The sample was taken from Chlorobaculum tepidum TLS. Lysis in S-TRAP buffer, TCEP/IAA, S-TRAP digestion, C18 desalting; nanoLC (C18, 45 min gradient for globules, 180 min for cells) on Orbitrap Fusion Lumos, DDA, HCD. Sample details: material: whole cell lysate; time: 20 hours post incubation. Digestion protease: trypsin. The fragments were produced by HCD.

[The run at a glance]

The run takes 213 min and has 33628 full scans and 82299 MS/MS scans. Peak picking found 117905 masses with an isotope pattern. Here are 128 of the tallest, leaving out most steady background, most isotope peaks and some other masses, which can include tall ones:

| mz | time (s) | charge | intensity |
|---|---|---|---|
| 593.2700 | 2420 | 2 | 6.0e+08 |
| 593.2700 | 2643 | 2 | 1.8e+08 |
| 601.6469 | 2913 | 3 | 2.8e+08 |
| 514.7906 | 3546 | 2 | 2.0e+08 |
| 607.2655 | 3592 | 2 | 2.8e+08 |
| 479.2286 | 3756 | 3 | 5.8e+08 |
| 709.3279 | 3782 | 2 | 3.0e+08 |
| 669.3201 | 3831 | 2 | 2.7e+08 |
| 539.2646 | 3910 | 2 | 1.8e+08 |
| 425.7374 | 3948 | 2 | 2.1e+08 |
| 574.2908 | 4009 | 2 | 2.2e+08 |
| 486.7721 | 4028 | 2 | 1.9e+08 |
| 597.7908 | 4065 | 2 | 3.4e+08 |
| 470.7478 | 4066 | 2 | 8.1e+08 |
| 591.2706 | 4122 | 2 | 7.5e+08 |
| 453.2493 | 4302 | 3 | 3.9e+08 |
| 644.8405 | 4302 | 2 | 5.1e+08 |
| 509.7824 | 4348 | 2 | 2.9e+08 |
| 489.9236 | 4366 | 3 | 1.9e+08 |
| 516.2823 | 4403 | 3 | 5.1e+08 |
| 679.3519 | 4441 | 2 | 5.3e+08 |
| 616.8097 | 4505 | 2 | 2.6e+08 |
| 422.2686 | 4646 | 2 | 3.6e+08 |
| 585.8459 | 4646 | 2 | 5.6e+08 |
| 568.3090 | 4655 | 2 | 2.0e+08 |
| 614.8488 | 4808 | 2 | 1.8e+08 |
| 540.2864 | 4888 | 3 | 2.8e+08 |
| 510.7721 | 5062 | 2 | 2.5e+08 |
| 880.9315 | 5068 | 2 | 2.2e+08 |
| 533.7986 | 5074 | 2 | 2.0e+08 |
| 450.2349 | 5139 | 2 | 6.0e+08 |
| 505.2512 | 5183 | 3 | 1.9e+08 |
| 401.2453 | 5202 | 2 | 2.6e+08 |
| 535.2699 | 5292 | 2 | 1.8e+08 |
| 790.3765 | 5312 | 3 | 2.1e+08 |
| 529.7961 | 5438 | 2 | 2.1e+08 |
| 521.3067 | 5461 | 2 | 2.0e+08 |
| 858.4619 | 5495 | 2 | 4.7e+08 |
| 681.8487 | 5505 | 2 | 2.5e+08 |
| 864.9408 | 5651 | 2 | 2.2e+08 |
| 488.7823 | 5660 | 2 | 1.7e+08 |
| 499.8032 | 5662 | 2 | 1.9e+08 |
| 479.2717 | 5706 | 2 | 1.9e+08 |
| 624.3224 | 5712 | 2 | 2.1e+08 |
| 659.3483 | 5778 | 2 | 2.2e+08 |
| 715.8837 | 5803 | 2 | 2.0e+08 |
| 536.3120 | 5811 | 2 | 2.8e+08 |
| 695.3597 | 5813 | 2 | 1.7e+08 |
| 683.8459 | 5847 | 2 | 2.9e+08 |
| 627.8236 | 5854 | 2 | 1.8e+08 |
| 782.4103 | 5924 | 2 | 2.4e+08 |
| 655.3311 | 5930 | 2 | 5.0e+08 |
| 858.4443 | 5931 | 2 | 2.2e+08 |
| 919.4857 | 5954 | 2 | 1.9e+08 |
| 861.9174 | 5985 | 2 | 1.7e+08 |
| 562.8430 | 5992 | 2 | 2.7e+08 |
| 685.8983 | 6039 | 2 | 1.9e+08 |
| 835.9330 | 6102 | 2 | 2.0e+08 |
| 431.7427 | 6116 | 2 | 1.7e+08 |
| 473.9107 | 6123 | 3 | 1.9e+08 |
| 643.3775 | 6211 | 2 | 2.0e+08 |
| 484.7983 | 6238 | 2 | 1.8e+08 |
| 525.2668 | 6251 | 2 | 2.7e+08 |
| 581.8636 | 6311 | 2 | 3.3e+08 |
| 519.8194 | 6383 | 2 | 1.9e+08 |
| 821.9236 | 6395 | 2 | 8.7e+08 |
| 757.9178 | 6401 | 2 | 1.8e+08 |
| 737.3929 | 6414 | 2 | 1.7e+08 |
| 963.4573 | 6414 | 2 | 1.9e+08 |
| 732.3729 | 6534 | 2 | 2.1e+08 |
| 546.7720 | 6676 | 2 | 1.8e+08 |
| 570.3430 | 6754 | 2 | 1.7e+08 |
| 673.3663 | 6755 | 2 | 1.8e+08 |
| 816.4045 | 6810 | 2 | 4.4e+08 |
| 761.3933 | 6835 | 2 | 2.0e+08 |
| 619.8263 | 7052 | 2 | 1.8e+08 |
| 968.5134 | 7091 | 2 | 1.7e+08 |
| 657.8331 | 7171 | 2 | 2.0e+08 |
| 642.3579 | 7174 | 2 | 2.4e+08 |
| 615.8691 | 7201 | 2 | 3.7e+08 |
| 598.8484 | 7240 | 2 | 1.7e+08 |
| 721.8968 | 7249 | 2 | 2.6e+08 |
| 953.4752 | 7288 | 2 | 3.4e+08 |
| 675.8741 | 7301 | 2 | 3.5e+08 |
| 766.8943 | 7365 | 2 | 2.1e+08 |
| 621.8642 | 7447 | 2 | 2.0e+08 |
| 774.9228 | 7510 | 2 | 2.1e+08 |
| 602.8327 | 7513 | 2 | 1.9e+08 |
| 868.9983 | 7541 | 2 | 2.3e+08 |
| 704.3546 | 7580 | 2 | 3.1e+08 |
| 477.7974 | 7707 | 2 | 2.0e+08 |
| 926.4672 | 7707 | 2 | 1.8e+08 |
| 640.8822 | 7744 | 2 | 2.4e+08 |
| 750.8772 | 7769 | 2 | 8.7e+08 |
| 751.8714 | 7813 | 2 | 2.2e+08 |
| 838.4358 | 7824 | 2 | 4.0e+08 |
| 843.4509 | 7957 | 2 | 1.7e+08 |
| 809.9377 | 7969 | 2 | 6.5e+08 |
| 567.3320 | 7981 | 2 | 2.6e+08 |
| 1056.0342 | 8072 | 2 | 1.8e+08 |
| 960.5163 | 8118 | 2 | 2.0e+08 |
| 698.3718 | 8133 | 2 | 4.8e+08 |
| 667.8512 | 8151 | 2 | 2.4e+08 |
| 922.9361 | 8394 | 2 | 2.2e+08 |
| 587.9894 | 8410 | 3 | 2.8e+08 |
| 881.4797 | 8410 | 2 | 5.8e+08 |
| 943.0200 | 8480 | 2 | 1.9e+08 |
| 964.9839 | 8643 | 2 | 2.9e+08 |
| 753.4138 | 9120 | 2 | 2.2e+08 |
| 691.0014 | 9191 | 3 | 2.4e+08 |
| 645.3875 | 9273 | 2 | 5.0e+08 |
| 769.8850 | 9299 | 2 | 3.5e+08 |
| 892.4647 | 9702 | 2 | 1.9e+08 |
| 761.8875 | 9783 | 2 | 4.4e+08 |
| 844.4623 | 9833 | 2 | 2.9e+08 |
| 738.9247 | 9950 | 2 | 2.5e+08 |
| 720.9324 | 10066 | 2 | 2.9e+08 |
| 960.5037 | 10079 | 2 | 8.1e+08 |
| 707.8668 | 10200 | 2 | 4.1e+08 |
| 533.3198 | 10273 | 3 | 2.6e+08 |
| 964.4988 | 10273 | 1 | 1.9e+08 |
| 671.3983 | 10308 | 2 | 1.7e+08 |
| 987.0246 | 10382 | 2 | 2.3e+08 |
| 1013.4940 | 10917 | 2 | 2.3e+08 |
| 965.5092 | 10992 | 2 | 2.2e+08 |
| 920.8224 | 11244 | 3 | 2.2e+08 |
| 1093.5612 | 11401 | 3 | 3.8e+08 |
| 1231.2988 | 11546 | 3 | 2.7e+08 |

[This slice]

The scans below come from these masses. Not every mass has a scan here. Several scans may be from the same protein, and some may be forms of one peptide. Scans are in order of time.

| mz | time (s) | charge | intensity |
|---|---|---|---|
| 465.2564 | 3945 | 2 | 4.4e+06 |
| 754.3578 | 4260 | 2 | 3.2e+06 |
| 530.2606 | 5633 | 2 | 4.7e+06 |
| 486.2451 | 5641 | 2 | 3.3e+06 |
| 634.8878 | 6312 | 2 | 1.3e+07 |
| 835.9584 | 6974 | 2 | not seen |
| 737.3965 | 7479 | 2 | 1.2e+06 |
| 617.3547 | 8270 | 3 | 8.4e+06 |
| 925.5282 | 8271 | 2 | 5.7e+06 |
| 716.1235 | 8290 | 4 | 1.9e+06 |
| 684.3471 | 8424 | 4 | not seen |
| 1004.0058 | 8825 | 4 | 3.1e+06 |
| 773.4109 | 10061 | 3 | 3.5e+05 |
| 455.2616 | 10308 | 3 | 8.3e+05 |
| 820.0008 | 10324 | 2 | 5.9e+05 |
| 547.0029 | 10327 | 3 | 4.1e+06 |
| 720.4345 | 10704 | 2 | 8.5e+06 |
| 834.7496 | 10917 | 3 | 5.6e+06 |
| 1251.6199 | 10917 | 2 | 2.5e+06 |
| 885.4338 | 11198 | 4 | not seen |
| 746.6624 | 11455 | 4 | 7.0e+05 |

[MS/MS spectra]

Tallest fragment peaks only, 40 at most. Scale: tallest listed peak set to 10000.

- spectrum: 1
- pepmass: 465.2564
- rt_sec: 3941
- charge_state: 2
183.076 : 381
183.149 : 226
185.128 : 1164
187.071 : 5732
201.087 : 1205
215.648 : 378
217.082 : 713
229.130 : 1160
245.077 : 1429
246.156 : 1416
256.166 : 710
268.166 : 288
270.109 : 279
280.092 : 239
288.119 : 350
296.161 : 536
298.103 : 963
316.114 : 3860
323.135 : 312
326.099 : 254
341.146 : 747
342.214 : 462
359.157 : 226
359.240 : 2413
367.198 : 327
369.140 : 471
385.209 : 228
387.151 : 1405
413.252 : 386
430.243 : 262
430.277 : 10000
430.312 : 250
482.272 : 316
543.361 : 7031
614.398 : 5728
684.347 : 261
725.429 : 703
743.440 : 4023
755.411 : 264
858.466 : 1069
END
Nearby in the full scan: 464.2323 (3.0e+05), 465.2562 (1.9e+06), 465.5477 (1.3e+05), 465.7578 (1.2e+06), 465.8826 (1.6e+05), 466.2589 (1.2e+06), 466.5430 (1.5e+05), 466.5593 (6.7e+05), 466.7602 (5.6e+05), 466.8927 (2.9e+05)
Fragment ions:
246.156 → y2 +AR
359.240 → y3 +I
430.277 → y4 +A
543.361 → y5 +I
614.398 → y6 +A
743.440 → y7 +E
858.466 → y8 +D
187.071 → b2 +AD
316.114 → b3 +E
387.151 → b4 +A
229.130 → y2-NH3
342.214 → y3-NH3
413.252 → y4-NH3
725.429 → y7-H2O
298.103 → b3-H2O
369.140 → b4-H2O
288.119 → a3
359.157 → a4
183.076 → int. EA-H2O
185.128 → int. AI
201.087 → int. EA
217.082 → int. DE-CO
245.077 → int. DE
256.166 → int. AIA
385.209 → int. EAIA
Putative peptide: ADEAIAIAR
Est. probability: 99%

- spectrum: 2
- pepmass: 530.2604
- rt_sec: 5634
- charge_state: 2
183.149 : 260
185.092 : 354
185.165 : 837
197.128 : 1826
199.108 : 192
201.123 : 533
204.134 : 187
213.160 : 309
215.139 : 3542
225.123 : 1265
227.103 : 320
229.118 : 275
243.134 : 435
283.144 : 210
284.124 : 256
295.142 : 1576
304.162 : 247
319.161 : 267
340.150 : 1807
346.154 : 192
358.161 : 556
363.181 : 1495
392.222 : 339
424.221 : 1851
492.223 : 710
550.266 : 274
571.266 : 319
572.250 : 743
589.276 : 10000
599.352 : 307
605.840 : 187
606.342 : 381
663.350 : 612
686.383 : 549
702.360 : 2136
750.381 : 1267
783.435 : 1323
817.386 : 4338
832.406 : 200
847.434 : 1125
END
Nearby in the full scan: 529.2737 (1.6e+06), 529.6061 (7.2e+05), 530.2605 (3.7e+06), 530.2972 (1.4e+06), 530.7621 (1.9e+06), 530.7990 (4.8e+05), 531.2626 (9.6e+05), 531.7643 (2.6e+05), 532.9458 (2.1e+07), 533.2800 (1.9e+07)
Fragment ions:
363.181 → y3 +GMR
492.223 → y4 +E
589.276 → y5 +P
295.142 → y5++
702.360 → y6 +L
817.386 → y7 +D
243.134 → b2 +EI
358.161 → b3 +D
346.154 → y3-NH3
571.266 → y5-H2O
572.250 → y5-NH3
225.123 → b2-H2O
340.150 → b3-H2O
215.139 → a2
199.108 → int. PE-CO
201.123 → int. ID-CO
227.103 → int. PE
229.118 → int. ID
284.124 → int. PEG
Putative peptide: EIDLPEGMR
Est. probability: 99%
Probably co-isolated: IVPSLEM(+15.99)VR (2+, m/z 530.30): b2 213.160, y4 550.266, y5 663.350, y6 750.381, y7 847.434

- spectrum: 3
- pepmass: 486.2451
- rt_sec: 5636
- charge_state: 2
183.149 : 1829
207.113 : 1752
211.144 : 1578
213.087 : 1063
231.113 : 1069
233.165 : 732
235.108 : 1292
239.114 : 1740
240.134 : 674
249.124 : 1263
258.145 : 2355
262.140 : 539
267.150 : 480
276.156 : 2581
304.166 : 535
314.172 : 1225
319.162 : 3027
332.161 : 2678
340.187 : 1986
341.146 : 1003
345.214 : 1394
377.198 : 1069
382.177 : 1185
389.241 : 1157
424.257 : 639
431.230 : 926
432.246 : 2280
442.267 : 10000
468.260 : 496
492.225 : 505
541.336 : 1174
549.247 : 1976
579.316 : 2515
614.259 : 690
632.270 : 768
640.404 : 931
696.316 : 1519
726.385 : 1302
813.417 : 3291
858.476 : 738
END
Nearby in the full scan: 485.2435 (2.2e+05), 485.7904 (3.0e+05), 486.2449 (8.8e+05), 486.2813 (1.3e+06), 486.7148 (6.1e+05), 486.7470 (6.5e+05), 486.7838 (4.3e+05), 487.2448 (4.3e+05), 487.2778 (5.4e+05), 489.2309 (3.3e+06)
Fragment ions:
262.140 → y2 +DK
319.162 → y3 +G
432.246 → y4 +I
579.316 → y5 +F
726.385 → y6 +F
813.417 → y7 +S
382.177 → int. SFF
Putative peptide: SASFFIGDK
Est. probability: 99%

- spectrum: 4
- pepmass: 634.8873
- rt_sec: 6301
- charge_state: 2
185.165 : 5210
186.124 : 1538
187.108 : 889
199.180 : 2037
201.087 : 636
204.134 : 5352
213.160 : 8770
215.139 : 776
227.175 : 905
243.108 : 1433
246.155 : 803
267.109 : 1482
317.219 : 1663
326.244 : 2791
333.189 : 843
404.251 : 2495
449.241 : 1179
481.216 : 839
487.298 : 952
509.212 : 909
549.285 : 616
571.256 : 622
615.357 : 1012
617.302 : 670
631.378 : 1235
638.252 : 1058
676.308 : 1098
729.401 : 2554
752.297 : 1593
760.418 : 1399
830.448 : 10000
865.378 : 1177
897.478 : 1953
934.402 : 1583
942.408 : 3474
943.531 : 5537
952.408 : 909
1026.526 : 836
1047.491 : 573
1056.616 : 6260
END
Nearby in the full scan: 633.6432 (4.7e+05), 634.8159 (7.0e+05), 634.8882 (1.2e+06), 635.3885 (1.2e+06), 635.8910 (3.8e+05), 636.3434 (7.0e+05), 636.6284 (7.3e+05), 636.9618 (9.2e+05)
Fragment ions:
246.155 → y2 +AR
487.298 → y5 +AGI
615.357 → y6 +Q
729.401 → y7 +N
830.448 → y8 +T
943.531 → y9 +I
1056.616 → y10 +L
213.160 → b2 +IV
326.244 → b3 +L
185.165 → a2
199.180 → int. LI-CO
215.139 → int. IT
227.175 → int. LI
243.108 → int. NQ
Putative peptide: IVLITNQAGIAR
Est. probability: 99%

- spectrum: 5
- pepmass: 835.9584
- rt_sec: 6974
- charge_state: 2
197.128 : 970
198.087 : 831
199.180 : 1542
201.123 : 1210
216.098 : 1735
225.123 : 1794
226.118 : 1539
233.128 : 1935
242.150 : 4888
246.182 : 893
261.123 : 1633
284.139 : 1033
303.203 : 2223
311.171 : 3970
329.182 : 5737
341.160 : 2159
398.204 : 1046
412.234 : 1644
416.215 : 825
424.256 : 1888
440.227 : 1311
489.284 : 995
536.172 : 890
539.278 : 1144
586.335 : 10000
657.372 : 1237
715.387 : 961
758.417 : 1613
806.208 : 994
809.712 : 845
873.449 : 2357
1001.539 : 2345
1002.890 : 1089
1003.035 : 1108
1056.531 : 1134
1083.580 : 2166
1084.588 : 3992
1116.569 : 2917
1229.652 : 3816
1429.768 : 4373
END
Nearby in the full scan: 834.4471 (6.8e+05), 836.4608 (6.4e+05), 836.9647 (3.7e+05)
Fragment ions:
246.182 → y2 +VK
303.203 → y3 +G
489.284 → y4 +W
586.335 → y5 +P
657.372 → y6 +A
758.417 → y7 +T
873.449 → y8 +D
1001.539 → y9 +K
1116.569 → y10 +D
1229.652 → y11 +L
1429.768 → y13 +SI
715.387 → y13++
242.150 → b2 +IQ
329.182 → b3 +S
225.123 → b2-NH3
311.171 → b3-H2O
424.256 → b4-H2O
198.087 → int. QS-H2O
201.123 → int. SI
216.098 → int. QS
284.139 → int. PW
341.160 → int. PWG
416.215 → int. KDTA
440.227 → int. PWGV
Putative peptide: IQSILDKDTAPWGVK
Est. probability: 99%

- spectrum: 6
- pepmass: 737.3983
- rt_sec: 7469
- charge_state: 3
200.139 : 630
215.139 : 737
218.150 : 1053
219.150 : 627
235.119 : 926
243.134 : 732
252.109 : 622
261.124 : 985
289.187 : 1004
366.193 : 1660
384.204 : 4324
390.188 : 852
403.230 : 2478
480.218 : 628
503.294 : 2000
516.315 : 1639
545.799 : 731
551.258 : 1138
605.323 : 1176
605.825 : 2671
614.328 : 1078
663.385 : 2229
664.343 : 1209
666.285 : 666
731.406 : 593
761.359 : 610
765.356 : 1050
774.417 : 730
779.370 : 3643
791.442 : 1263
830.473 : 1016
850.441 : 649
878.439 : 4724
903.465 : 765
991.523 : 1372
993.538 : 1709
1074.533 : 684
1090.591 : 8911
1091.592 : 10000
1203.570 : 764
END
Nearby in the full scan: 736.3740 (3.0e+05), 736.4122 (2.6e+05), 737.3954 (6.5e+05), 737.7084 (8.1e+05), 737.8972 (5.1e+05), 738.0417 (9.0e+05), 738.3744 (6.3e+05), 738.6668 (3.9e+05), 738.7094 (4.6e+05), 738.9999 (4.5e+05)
Fragment ions: no assignments
Putative peptide: no confident match
Some peaks fit a peptide that may have been co-isolated: LGEHNIDVLEGNEQFINAAK (3+, m/z 737.71): y2 218.150, y3 289.187, y4 403.230, y5 516.315, b5 551.258, y6 663.385, b6 664.343, b7 779.370, y7 791.442, b8 878.439, b9 991.523

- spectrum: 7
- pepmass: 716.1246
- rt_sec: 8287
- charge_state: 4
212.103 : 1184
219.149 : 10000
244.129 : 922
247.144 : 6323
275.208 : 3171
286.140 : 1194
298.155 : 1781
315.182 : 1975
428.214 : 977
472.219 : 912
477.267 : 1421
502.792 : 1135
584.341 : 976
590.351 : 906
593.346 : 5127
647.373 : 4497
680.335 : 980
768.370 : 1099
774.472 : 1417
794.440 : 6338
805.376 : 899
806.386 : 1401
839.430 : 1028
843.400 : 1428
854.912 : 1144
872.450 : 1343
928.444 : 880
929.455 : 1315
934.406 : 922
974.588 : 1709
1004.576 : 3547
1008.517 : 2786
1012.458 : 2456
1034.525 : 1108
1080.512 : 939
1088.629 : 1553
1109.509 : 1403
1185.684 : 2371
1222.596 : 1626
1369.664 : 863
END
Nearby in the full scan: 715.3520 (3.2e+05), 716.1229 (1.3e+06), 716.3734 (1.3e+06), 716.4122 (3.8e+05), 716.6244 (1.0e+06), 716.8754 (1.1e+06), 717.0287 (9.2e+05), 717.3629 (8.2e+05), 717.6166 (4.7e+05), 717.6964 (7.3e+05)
Fragment ions:
275.208 → y2 +KK
477.267 → y4 +SD
590.351 → y5 +L
647.373 → y6 +G
794.440 → y7 +F
1004.576 → y9 +PL
502.792 → y9++
1008.517 → y18++
839.430 → y22+++
872.450 → y23+++ +V
247.144 → b2 +VF
929.455 → b16++
1034.525 → b18++ +PL
315.182 → y6-H2O++
219.149 → a2
244.129 → int. DK
286.140 → int. VGE
428.214 → int. KPSD
472.219 → int. VGEW
Putative peptide: VFVGEWKPSDKPKDEDPLFGLSDKK
Est. probability: 90%
Probably co-isolated: VFPNSLTNSLVLK (2+, m/z 716.41): y7 774.472, y9 974.588, y10 1088.629, y11 1185.684

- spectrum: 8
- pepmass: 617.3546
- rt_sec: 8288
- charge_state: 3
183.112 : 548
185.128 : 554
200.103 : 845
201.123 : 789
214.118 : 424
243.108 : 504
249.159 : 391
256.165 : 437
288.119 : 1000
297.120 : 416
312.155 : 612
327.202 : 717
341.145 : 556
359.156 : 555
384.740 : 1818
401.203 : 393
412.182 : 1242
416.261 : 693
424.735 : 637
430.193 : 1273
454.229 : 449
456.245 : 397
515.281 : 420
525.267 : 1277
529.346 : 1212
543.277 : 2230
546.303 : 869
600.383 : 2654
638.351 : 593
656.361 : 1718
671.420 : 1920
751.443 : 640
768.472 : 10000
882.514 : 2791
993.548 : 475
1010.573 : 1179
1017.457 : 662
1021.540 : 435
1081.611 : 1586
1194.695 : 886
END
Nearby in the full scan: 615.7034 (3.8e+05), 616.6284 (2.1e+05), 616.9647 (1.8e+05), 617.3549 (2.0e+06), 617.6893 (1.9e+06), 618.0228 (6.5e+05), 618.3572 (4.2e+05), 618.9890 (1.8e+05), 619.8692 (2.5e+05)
Fragment ions:
416.261 → y3 +QLR
529.346 → y4 +L
600.383 → y5 +A
671.420 → y6 +A
768.472 → y7 +P
384.740 → y7++
882.514 → y8 +N
1010.573 → y9 +Q
1081.611 → y10 +A
1194.695 → y11 +I
201.123 → b2 +IS
401.203 → b4 +EA
543.277 → b6 +AA
656.361 → b7 +I
993.548 → y9-NH3
183.112 → b2-H2O
312.155 → b3-H2O
454.229 → b5-H2O
525.267 → b6-H2O
638.351 → b7-H2O
515.281 → a6
185.128 → int. AI
200.103 → int. AQ
214.118 → int. AAA
243.108 → int. QN
256.165 → int. AAI
288.119 → int. SEA
327.202 → int. AAAI
359.156 → int. SEAA
Putative peptide: ISEAAAIIAQNPAALQLR
Est. probability: 99%

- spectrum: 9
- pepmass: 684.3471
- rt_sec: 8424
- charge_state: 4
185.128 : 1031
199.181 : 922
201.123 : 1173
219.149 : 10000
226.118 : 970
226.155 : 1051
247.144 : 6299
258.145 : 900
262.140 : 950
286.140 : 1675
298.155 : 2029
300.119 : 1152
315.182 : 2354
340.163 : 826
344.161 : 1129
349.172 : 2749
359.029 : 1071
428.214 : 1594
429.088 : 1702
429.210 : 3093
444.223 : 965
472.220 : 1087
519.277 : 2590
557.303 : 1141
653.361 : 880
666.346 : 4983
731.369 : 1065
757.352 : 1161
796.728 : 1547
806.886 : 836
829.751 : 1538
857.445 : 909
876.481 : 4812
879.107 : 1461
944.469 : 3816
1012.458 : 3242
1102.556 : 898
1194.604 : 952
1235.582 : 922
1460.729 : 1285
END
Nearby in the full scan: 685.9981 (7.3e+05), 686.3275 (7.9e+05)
Fragment ions:
262.140 → y2 +DK
349.172 → y3 +S
519.277 → y5 +GL
666.346 → y6 +F
876.481 → y8 +PL
1235.582 → y11 +DED
1460.729 → y13 +PK
944.469 → y17++
796.728 → y21+++
829.751 → y22+++ +V
247.144 → b2 +VF
219.149 → a2
201.123 → int. LS
226.155 → int. KP
258.145 → int. GLS
286.140 → int. VGE
300.119 → int. PSD
315.182 → int. WK
428.214 → int. KPSD
444.223 → int. EWK
472.220 → int. VGEW
653.361 → int. PSDKPK
Putative peptide: VFVGEWKPSDKPKDEDPLFGLSDK isolated at M+1
Est. probability: 90%

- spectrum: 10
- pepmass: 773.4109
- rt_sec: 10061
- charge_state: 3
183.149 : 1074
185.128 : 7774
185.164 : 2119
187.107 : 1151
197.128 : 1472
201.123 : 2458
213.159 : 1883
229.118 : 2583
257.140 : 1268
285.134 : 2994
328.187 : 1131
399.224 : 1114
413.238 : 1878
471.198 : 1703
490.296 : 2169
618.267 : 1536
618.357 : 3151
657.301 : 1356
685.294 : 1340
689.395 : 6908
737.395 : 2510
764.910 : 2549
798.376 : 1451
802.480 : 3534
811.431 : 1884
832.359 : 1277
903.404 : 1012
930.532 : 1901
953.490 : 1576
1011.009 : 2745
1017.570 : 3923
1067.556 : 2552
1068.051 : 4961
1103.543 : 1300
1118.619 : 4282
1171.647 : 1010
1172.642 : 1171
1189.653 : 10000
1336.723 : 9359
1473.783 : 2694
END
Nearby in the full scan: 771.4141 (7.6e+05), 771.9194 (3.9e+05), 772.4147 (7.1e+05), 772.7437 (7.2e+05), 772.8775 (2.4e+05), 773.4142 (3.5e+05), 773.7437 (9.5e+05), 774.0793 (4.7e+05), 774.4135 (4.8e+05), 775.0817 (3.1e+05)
Fragment ions:
490.296 → y4
618.357 → y5 +Q
689.395 → y6 +A
802.480 → y7 +L
930.532 → y8 +Q
1017.570 → y9 +S
1118.619 → y10 +T
1189.653 → y11 +A
1336.723 → y12 +F
1473.783 → y13 +H
737.395 → y13++
953.490 → y17++
1011.009 → y18++ +D
1067.556 → y19++ +I
185.128 → b2 +AI
413.238 → b4 +ID
1171.647 → y11-H2O
201.123 → int. ID-CO
229.118 → int. ID
257.140 → int. FH-CO
285.134 → int. FH
328.187 → int. IDV
399.224 → int. IDVA
471.198 → int. ADFH
1068.051 → y19++ iso1
1172.642 → y11-H2O iso1
Putative peptide: AIIDVADFHFATSQLAQTTLR
Est. probability: 99%

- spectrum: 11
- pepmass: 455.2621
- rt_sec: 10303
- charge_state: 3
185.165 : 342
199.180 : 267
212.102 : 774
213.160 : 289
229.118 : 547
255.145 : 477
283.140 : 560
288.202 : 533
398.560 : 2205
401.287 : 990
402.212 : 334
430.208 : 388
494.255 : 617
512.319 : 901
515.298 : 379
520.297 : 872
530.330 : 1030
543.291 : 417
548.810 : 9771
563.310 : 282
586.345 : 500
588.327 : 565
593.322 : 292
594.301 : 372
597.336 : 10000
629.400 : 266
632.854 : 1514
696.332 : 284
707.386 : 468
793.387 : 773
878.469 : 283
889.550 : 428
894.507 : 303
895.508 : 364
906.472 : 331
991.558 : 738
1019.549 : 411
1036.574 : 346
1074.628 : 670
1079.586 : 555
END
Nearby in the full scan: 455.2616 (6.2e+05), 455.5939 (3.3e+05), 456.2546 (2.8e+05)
Fragment ions: no assignments
Putative peptide: no reliable match

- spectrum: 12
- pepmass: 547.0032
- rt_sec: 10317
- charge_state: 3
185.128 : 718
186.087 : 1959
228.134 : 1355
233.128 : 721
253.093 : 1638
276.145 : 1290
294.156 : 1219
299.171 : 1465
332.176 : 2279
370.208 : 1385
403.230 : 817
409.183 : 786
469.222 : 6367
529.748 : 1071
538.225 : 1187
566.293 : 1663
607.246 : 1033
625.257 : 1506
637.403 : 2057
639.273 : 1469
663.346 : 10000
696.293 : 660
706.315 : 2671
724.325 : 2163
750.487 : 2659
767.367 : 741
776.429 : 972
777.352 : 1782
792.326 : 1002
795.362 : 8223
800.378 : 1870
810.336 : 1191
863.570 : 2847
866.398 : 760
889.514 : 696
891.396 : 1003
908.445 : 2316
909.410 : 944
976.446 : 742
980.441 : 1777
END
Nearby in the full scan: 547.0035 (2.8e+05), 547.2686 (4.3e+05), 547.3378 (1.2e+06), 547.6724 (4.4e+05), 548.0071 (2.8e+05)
Fragment ions:
403.230 → y3 +IDR
566.293 → y4 +Y
663.346 → y5 +P
332.176 → y5++
776.429 → y6 +I
889.514 → y7 +L
637.403 → b7
750.487 → b8 +I
863.570 → b9 +L
Putative peptide: AKGPGLIILIPYIDR
Est. probability: 90%

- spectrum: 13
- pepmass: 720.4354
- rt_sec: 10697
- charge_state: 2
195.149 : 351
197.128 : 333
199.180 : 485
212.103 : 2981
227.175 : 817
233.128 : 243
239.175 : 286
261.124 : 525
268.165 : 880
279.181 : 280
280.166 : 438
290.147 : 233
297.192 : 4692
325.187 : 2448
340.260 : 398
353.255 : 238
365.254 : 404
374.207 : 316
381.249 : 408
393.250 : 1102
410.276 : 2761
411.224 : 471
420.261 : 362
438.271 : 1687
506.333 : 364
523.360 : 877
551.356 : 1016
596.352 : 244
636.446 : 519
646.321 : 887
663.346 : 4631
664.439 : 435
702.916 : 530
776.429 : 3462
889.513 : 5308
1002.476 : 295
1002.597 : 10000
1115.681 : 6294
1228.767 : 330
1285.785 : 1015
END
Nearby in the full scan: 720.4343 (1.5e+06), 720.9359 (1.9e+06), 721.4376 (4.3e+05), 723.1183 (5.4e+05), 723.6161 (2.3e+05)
Against scan 12, the neutral mass is about 199.13 Da lighter. The peaks in common include scan 12's y5, y6 and y7. Shifted by that mass: that scan's b7 to 438.271 (b5 here), b8 to 551.356 (b6 here), b9 to 664.439 (b7 here).
Fragment ions:
290.147 → y2 +DR
663.346 → y5 +PYI
776.429 → y6 +I
889.513 → y7 +L
1002.597 → y8 +I
1115.681 → y9 +I
1228.767 → y10 +L
1285.785 → y11 +G
212.103 → b3 +GPG
325.187 → b4 +L
438.271 → b5 +I
551.356 → b6 +I
664.439 → b7 +L
646.321 → y5-NH3
420.261 → b5-H2O
297.192 → a4
410.276 → a5
523.360 → a6
636.446 → a7
199.180 → int. LI-CO
227.175 → int. LI
233.128 → int. PY-CO
261.124 → int. PY
268.165 → int. PGL
340.260 → int. LII
374.207 → int. IPY
381.249 → int. PGLI
Putative peptide: GPGLIILIPYIDR
Est. probability: 99%

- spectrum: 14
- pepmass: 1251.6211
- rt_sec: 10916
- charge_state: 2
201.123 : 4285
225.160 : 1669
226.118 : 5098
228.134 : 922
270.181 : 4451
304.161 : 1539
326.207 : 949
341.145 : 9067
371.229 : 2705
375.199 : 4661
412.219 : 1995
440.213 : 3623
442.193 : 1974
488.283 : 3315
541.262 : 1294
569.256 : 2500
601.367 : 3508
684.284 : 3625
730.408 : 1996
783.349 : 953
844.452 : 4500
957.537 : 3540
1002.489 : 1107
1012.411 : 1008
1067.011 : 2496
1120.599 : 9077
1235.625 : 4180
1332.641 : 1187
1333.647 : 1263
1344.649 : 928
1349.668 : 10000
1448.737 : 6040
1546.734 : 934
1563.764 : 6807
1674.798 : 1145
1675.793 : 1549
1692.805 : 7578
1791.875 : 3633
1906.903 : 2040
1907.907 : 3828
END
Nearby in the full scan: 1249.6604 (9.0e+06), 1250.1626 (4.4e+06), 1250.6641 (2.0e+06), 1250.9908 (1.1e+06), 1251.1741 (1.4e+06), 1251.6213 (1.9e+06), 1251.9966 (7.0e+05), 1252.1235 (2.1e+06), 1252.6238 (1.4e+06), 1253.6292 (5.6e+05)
Fragment ions:
304.161 → y2 +ER
375.199 → y3 +A
488.283 → y4 +L
601.367 → y5 +L
730.408 → y6 +E
844.452 → y7 +N
957.537 → y8 +L
1120.599 → y9 +Y
1235.625 → y10 +D
1349.668 → y11 +N
1448.737 → y12 +V
1563.764 → y13 +D
1692.805 → y14 +E
1791.875 → y15 +V
1906.903 → y16 +D
270.181 → b3 +GIV
371.229 → b4 +T
1332.641 → y11-NH3
1546.734 → y13-NH3
1674.798 → y14-H2O
1675.793 → y14-NH3
201.123 → int. VT
226.118 → int. PQ
228.134 → int. LN
341.145 → int. PQD
440.213 → int. PQDV
442.193 → int. TPQD
569.256 → int. PQDVE
684.284 → int. PQDVED
1333.647 → y11-NH3 iso1
1907.907 → y16 iso1
Putative peptide: GIVTPQDVEDVNDYLNELLAER
Est. probability: 99%

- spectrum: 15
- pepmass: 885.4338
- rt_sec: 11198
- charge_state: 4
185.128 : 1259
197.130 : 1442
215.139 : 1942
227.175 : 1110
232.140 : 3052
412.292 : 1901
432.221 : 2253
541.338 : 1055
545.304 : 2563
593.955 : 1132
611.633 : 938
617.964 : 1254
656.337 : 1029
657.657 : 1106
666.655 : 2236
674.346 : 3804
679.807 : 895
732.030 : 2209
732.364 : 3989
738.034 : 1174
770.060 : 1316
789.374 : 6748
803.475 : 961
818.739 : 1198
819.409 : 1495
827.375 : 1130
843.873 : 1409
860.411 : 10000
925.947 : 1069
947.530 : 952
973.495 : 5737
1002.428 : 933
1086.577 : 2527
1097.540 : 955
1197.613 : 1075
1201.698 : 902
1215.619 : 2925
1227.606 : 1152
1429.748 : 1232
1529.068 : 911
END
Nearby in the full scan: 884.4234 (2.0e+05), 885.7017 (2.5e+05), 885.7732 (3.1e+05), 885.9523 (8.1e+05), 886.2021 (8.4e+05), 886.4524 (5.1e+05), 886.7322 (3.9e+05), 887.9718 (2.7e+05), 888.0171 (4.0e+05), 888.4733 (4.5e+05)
Fragment ions: no assignments
Putative peptide: unknown

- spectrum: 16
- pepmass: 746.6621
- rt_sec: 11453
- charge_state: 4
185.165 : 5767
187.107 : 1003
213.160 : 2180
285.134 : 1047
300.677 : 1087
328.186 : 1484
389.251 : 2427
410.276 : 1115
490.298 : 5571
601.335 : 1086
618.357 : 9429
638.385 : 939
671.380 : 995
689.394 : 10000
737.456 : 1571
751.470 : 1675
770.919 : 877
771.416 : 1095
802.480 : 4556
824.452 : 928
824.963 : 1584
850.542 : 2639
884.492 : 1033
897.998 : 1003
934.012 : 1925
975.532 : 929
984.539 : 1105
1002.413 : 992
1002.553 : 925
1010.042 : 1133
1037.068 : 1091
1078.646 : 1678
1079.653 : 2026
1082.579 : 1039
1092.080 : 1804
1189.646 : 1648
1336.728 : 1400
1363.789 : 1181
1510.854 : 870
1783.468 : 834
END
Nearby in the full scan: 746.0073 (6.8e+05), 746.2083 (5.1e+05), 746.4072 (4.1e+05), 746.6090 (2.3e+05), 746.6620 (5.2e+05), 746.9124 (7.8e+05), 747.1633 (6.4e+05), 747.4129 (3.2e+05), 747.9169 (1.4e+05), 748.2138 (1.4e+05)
Relative to scan 10, the neutral mass is about 665.41 Da heavier. Recurring here: that scan's y4, y5, y6, y7, y11 and y12. Shifted by that mass: that scan's b2 to 850.542 (b8 here), b4 to 1078.646 (b10 here).
Fragment ions:
389.251 → y3 +TLR
490.298 → y4 +T
618.357 → y5 +Q
689.394 → y6 +A
802.480 → y7 +L
1189.646 → y11
1336.728 → y12 +F
213.160 → b2 +VI
328.186 → b3 +D
737.456 → b7
850.542 → b8 +I
1078.646 → b10 +ID
1363.789 → b13 +VAD
1510.854 → b14 +F
824.452 → b15++ +H
897.998 → b16++ +F
601.335 → y5-NH3
300.677 → y5-H2O++
671.380 → y6-H2O
975.532 → b18-NH3++
1082.579 → b20-H2O++
185.165 → a2
285.134 → int. FH
410.276 → int. PIKA
1079.653 → b10 iso1
Putative peptide: VIDPIKAIIDVADFHFATSQLAQTTLR
Est. probability: 99%

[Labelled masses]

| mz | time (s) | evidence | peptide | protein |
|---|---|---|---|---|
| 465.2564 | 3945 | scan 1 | ADEAIAIAR | gmhB |
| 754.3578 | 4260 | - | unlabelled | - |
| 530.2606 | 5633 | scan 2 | EIDLPEGMR | Protein QmcA (Q8KE93) |
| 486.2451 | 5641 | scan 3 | SASFFIGDK | gmhB |
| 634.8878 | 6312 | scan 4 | IVLITNQAGIAR | gmhB |
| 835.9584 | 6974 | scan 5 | IQSILDKDTAPWGVK | Protein QmcA (Q8KE93) |
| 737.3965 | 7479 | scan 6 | unlabelled | - |
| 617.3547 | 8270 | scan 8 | ISEAAAIIAQNPAALQLR | Protein QmcA (Q8KE93) |
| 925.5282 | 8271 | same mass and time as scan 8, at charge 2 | ISEAAAIIAQNPAALQLR | Protein QmcA (Q8KE93) |
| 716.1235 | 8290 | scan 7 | VFVGEWKPSDKPKDEDPLFGLSDKK | Uncharacterized protein (Q8KB69) |
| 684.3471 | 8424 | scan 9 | VFVGEWKPSDKPKDEDPLFGLSDK isolated at M+1 | Uncharacterized protein (Q8KB69) |
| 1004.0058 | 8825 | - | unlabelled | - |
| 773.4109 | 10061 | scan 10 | AIIDVADFHFATSQLAQTTLR | Protein QmcA (Q8KE93) |
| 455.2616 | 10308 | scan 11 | unlabelled | - |
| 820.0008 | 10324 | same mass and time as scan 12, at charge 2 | AKGPGLIILIPYIDR | Protein QmcA (Q8KE93) |
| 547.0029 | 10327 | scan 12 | AKGPGLIILIPYIDR | Protein QmcA (Q8KE93) |
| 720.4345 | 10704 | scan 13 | GPGLIILIPYIDR | Protein QmcA (Q8KE93) |
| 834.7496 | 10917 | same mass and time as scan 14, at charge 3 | GIVTPQDVEDVNDYLNELLAER | gmhB |
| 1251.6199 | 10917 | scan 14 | GIVTPQDVEDVNDYLNELLAER | gmhB |
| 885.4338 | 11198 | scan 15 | unlabelled | - |
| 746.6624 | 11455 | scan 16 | VIDPIKAIIDVADFHFATSQLAQTTLR | Protein QmcA (Q8KE93) |

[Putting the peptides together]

- Scans 1, 3, 4 and 14: 4 peptides of D-glycero-D-manno-heptose-1,7-bisphosphate 7-phosphatase (gmhB, Q8KAY7). These scans cover residues 35-43, 49-82 and 134-142 of its 199 residues.
- Scans 2, 5, 8, 10, 12, 13 and 16: 7 peptides of Protein QmcA (CT0796, Q8KE93). These scans cover residues 41-55, 91-117, 139-153, 161-169 and 199-216 of its 249 residues.
- Scans 7 and 9: 2 peptides of Uncharacterized protein (CT1920, Q8KB69). These scans cover residues 31-55 of its 186 residues.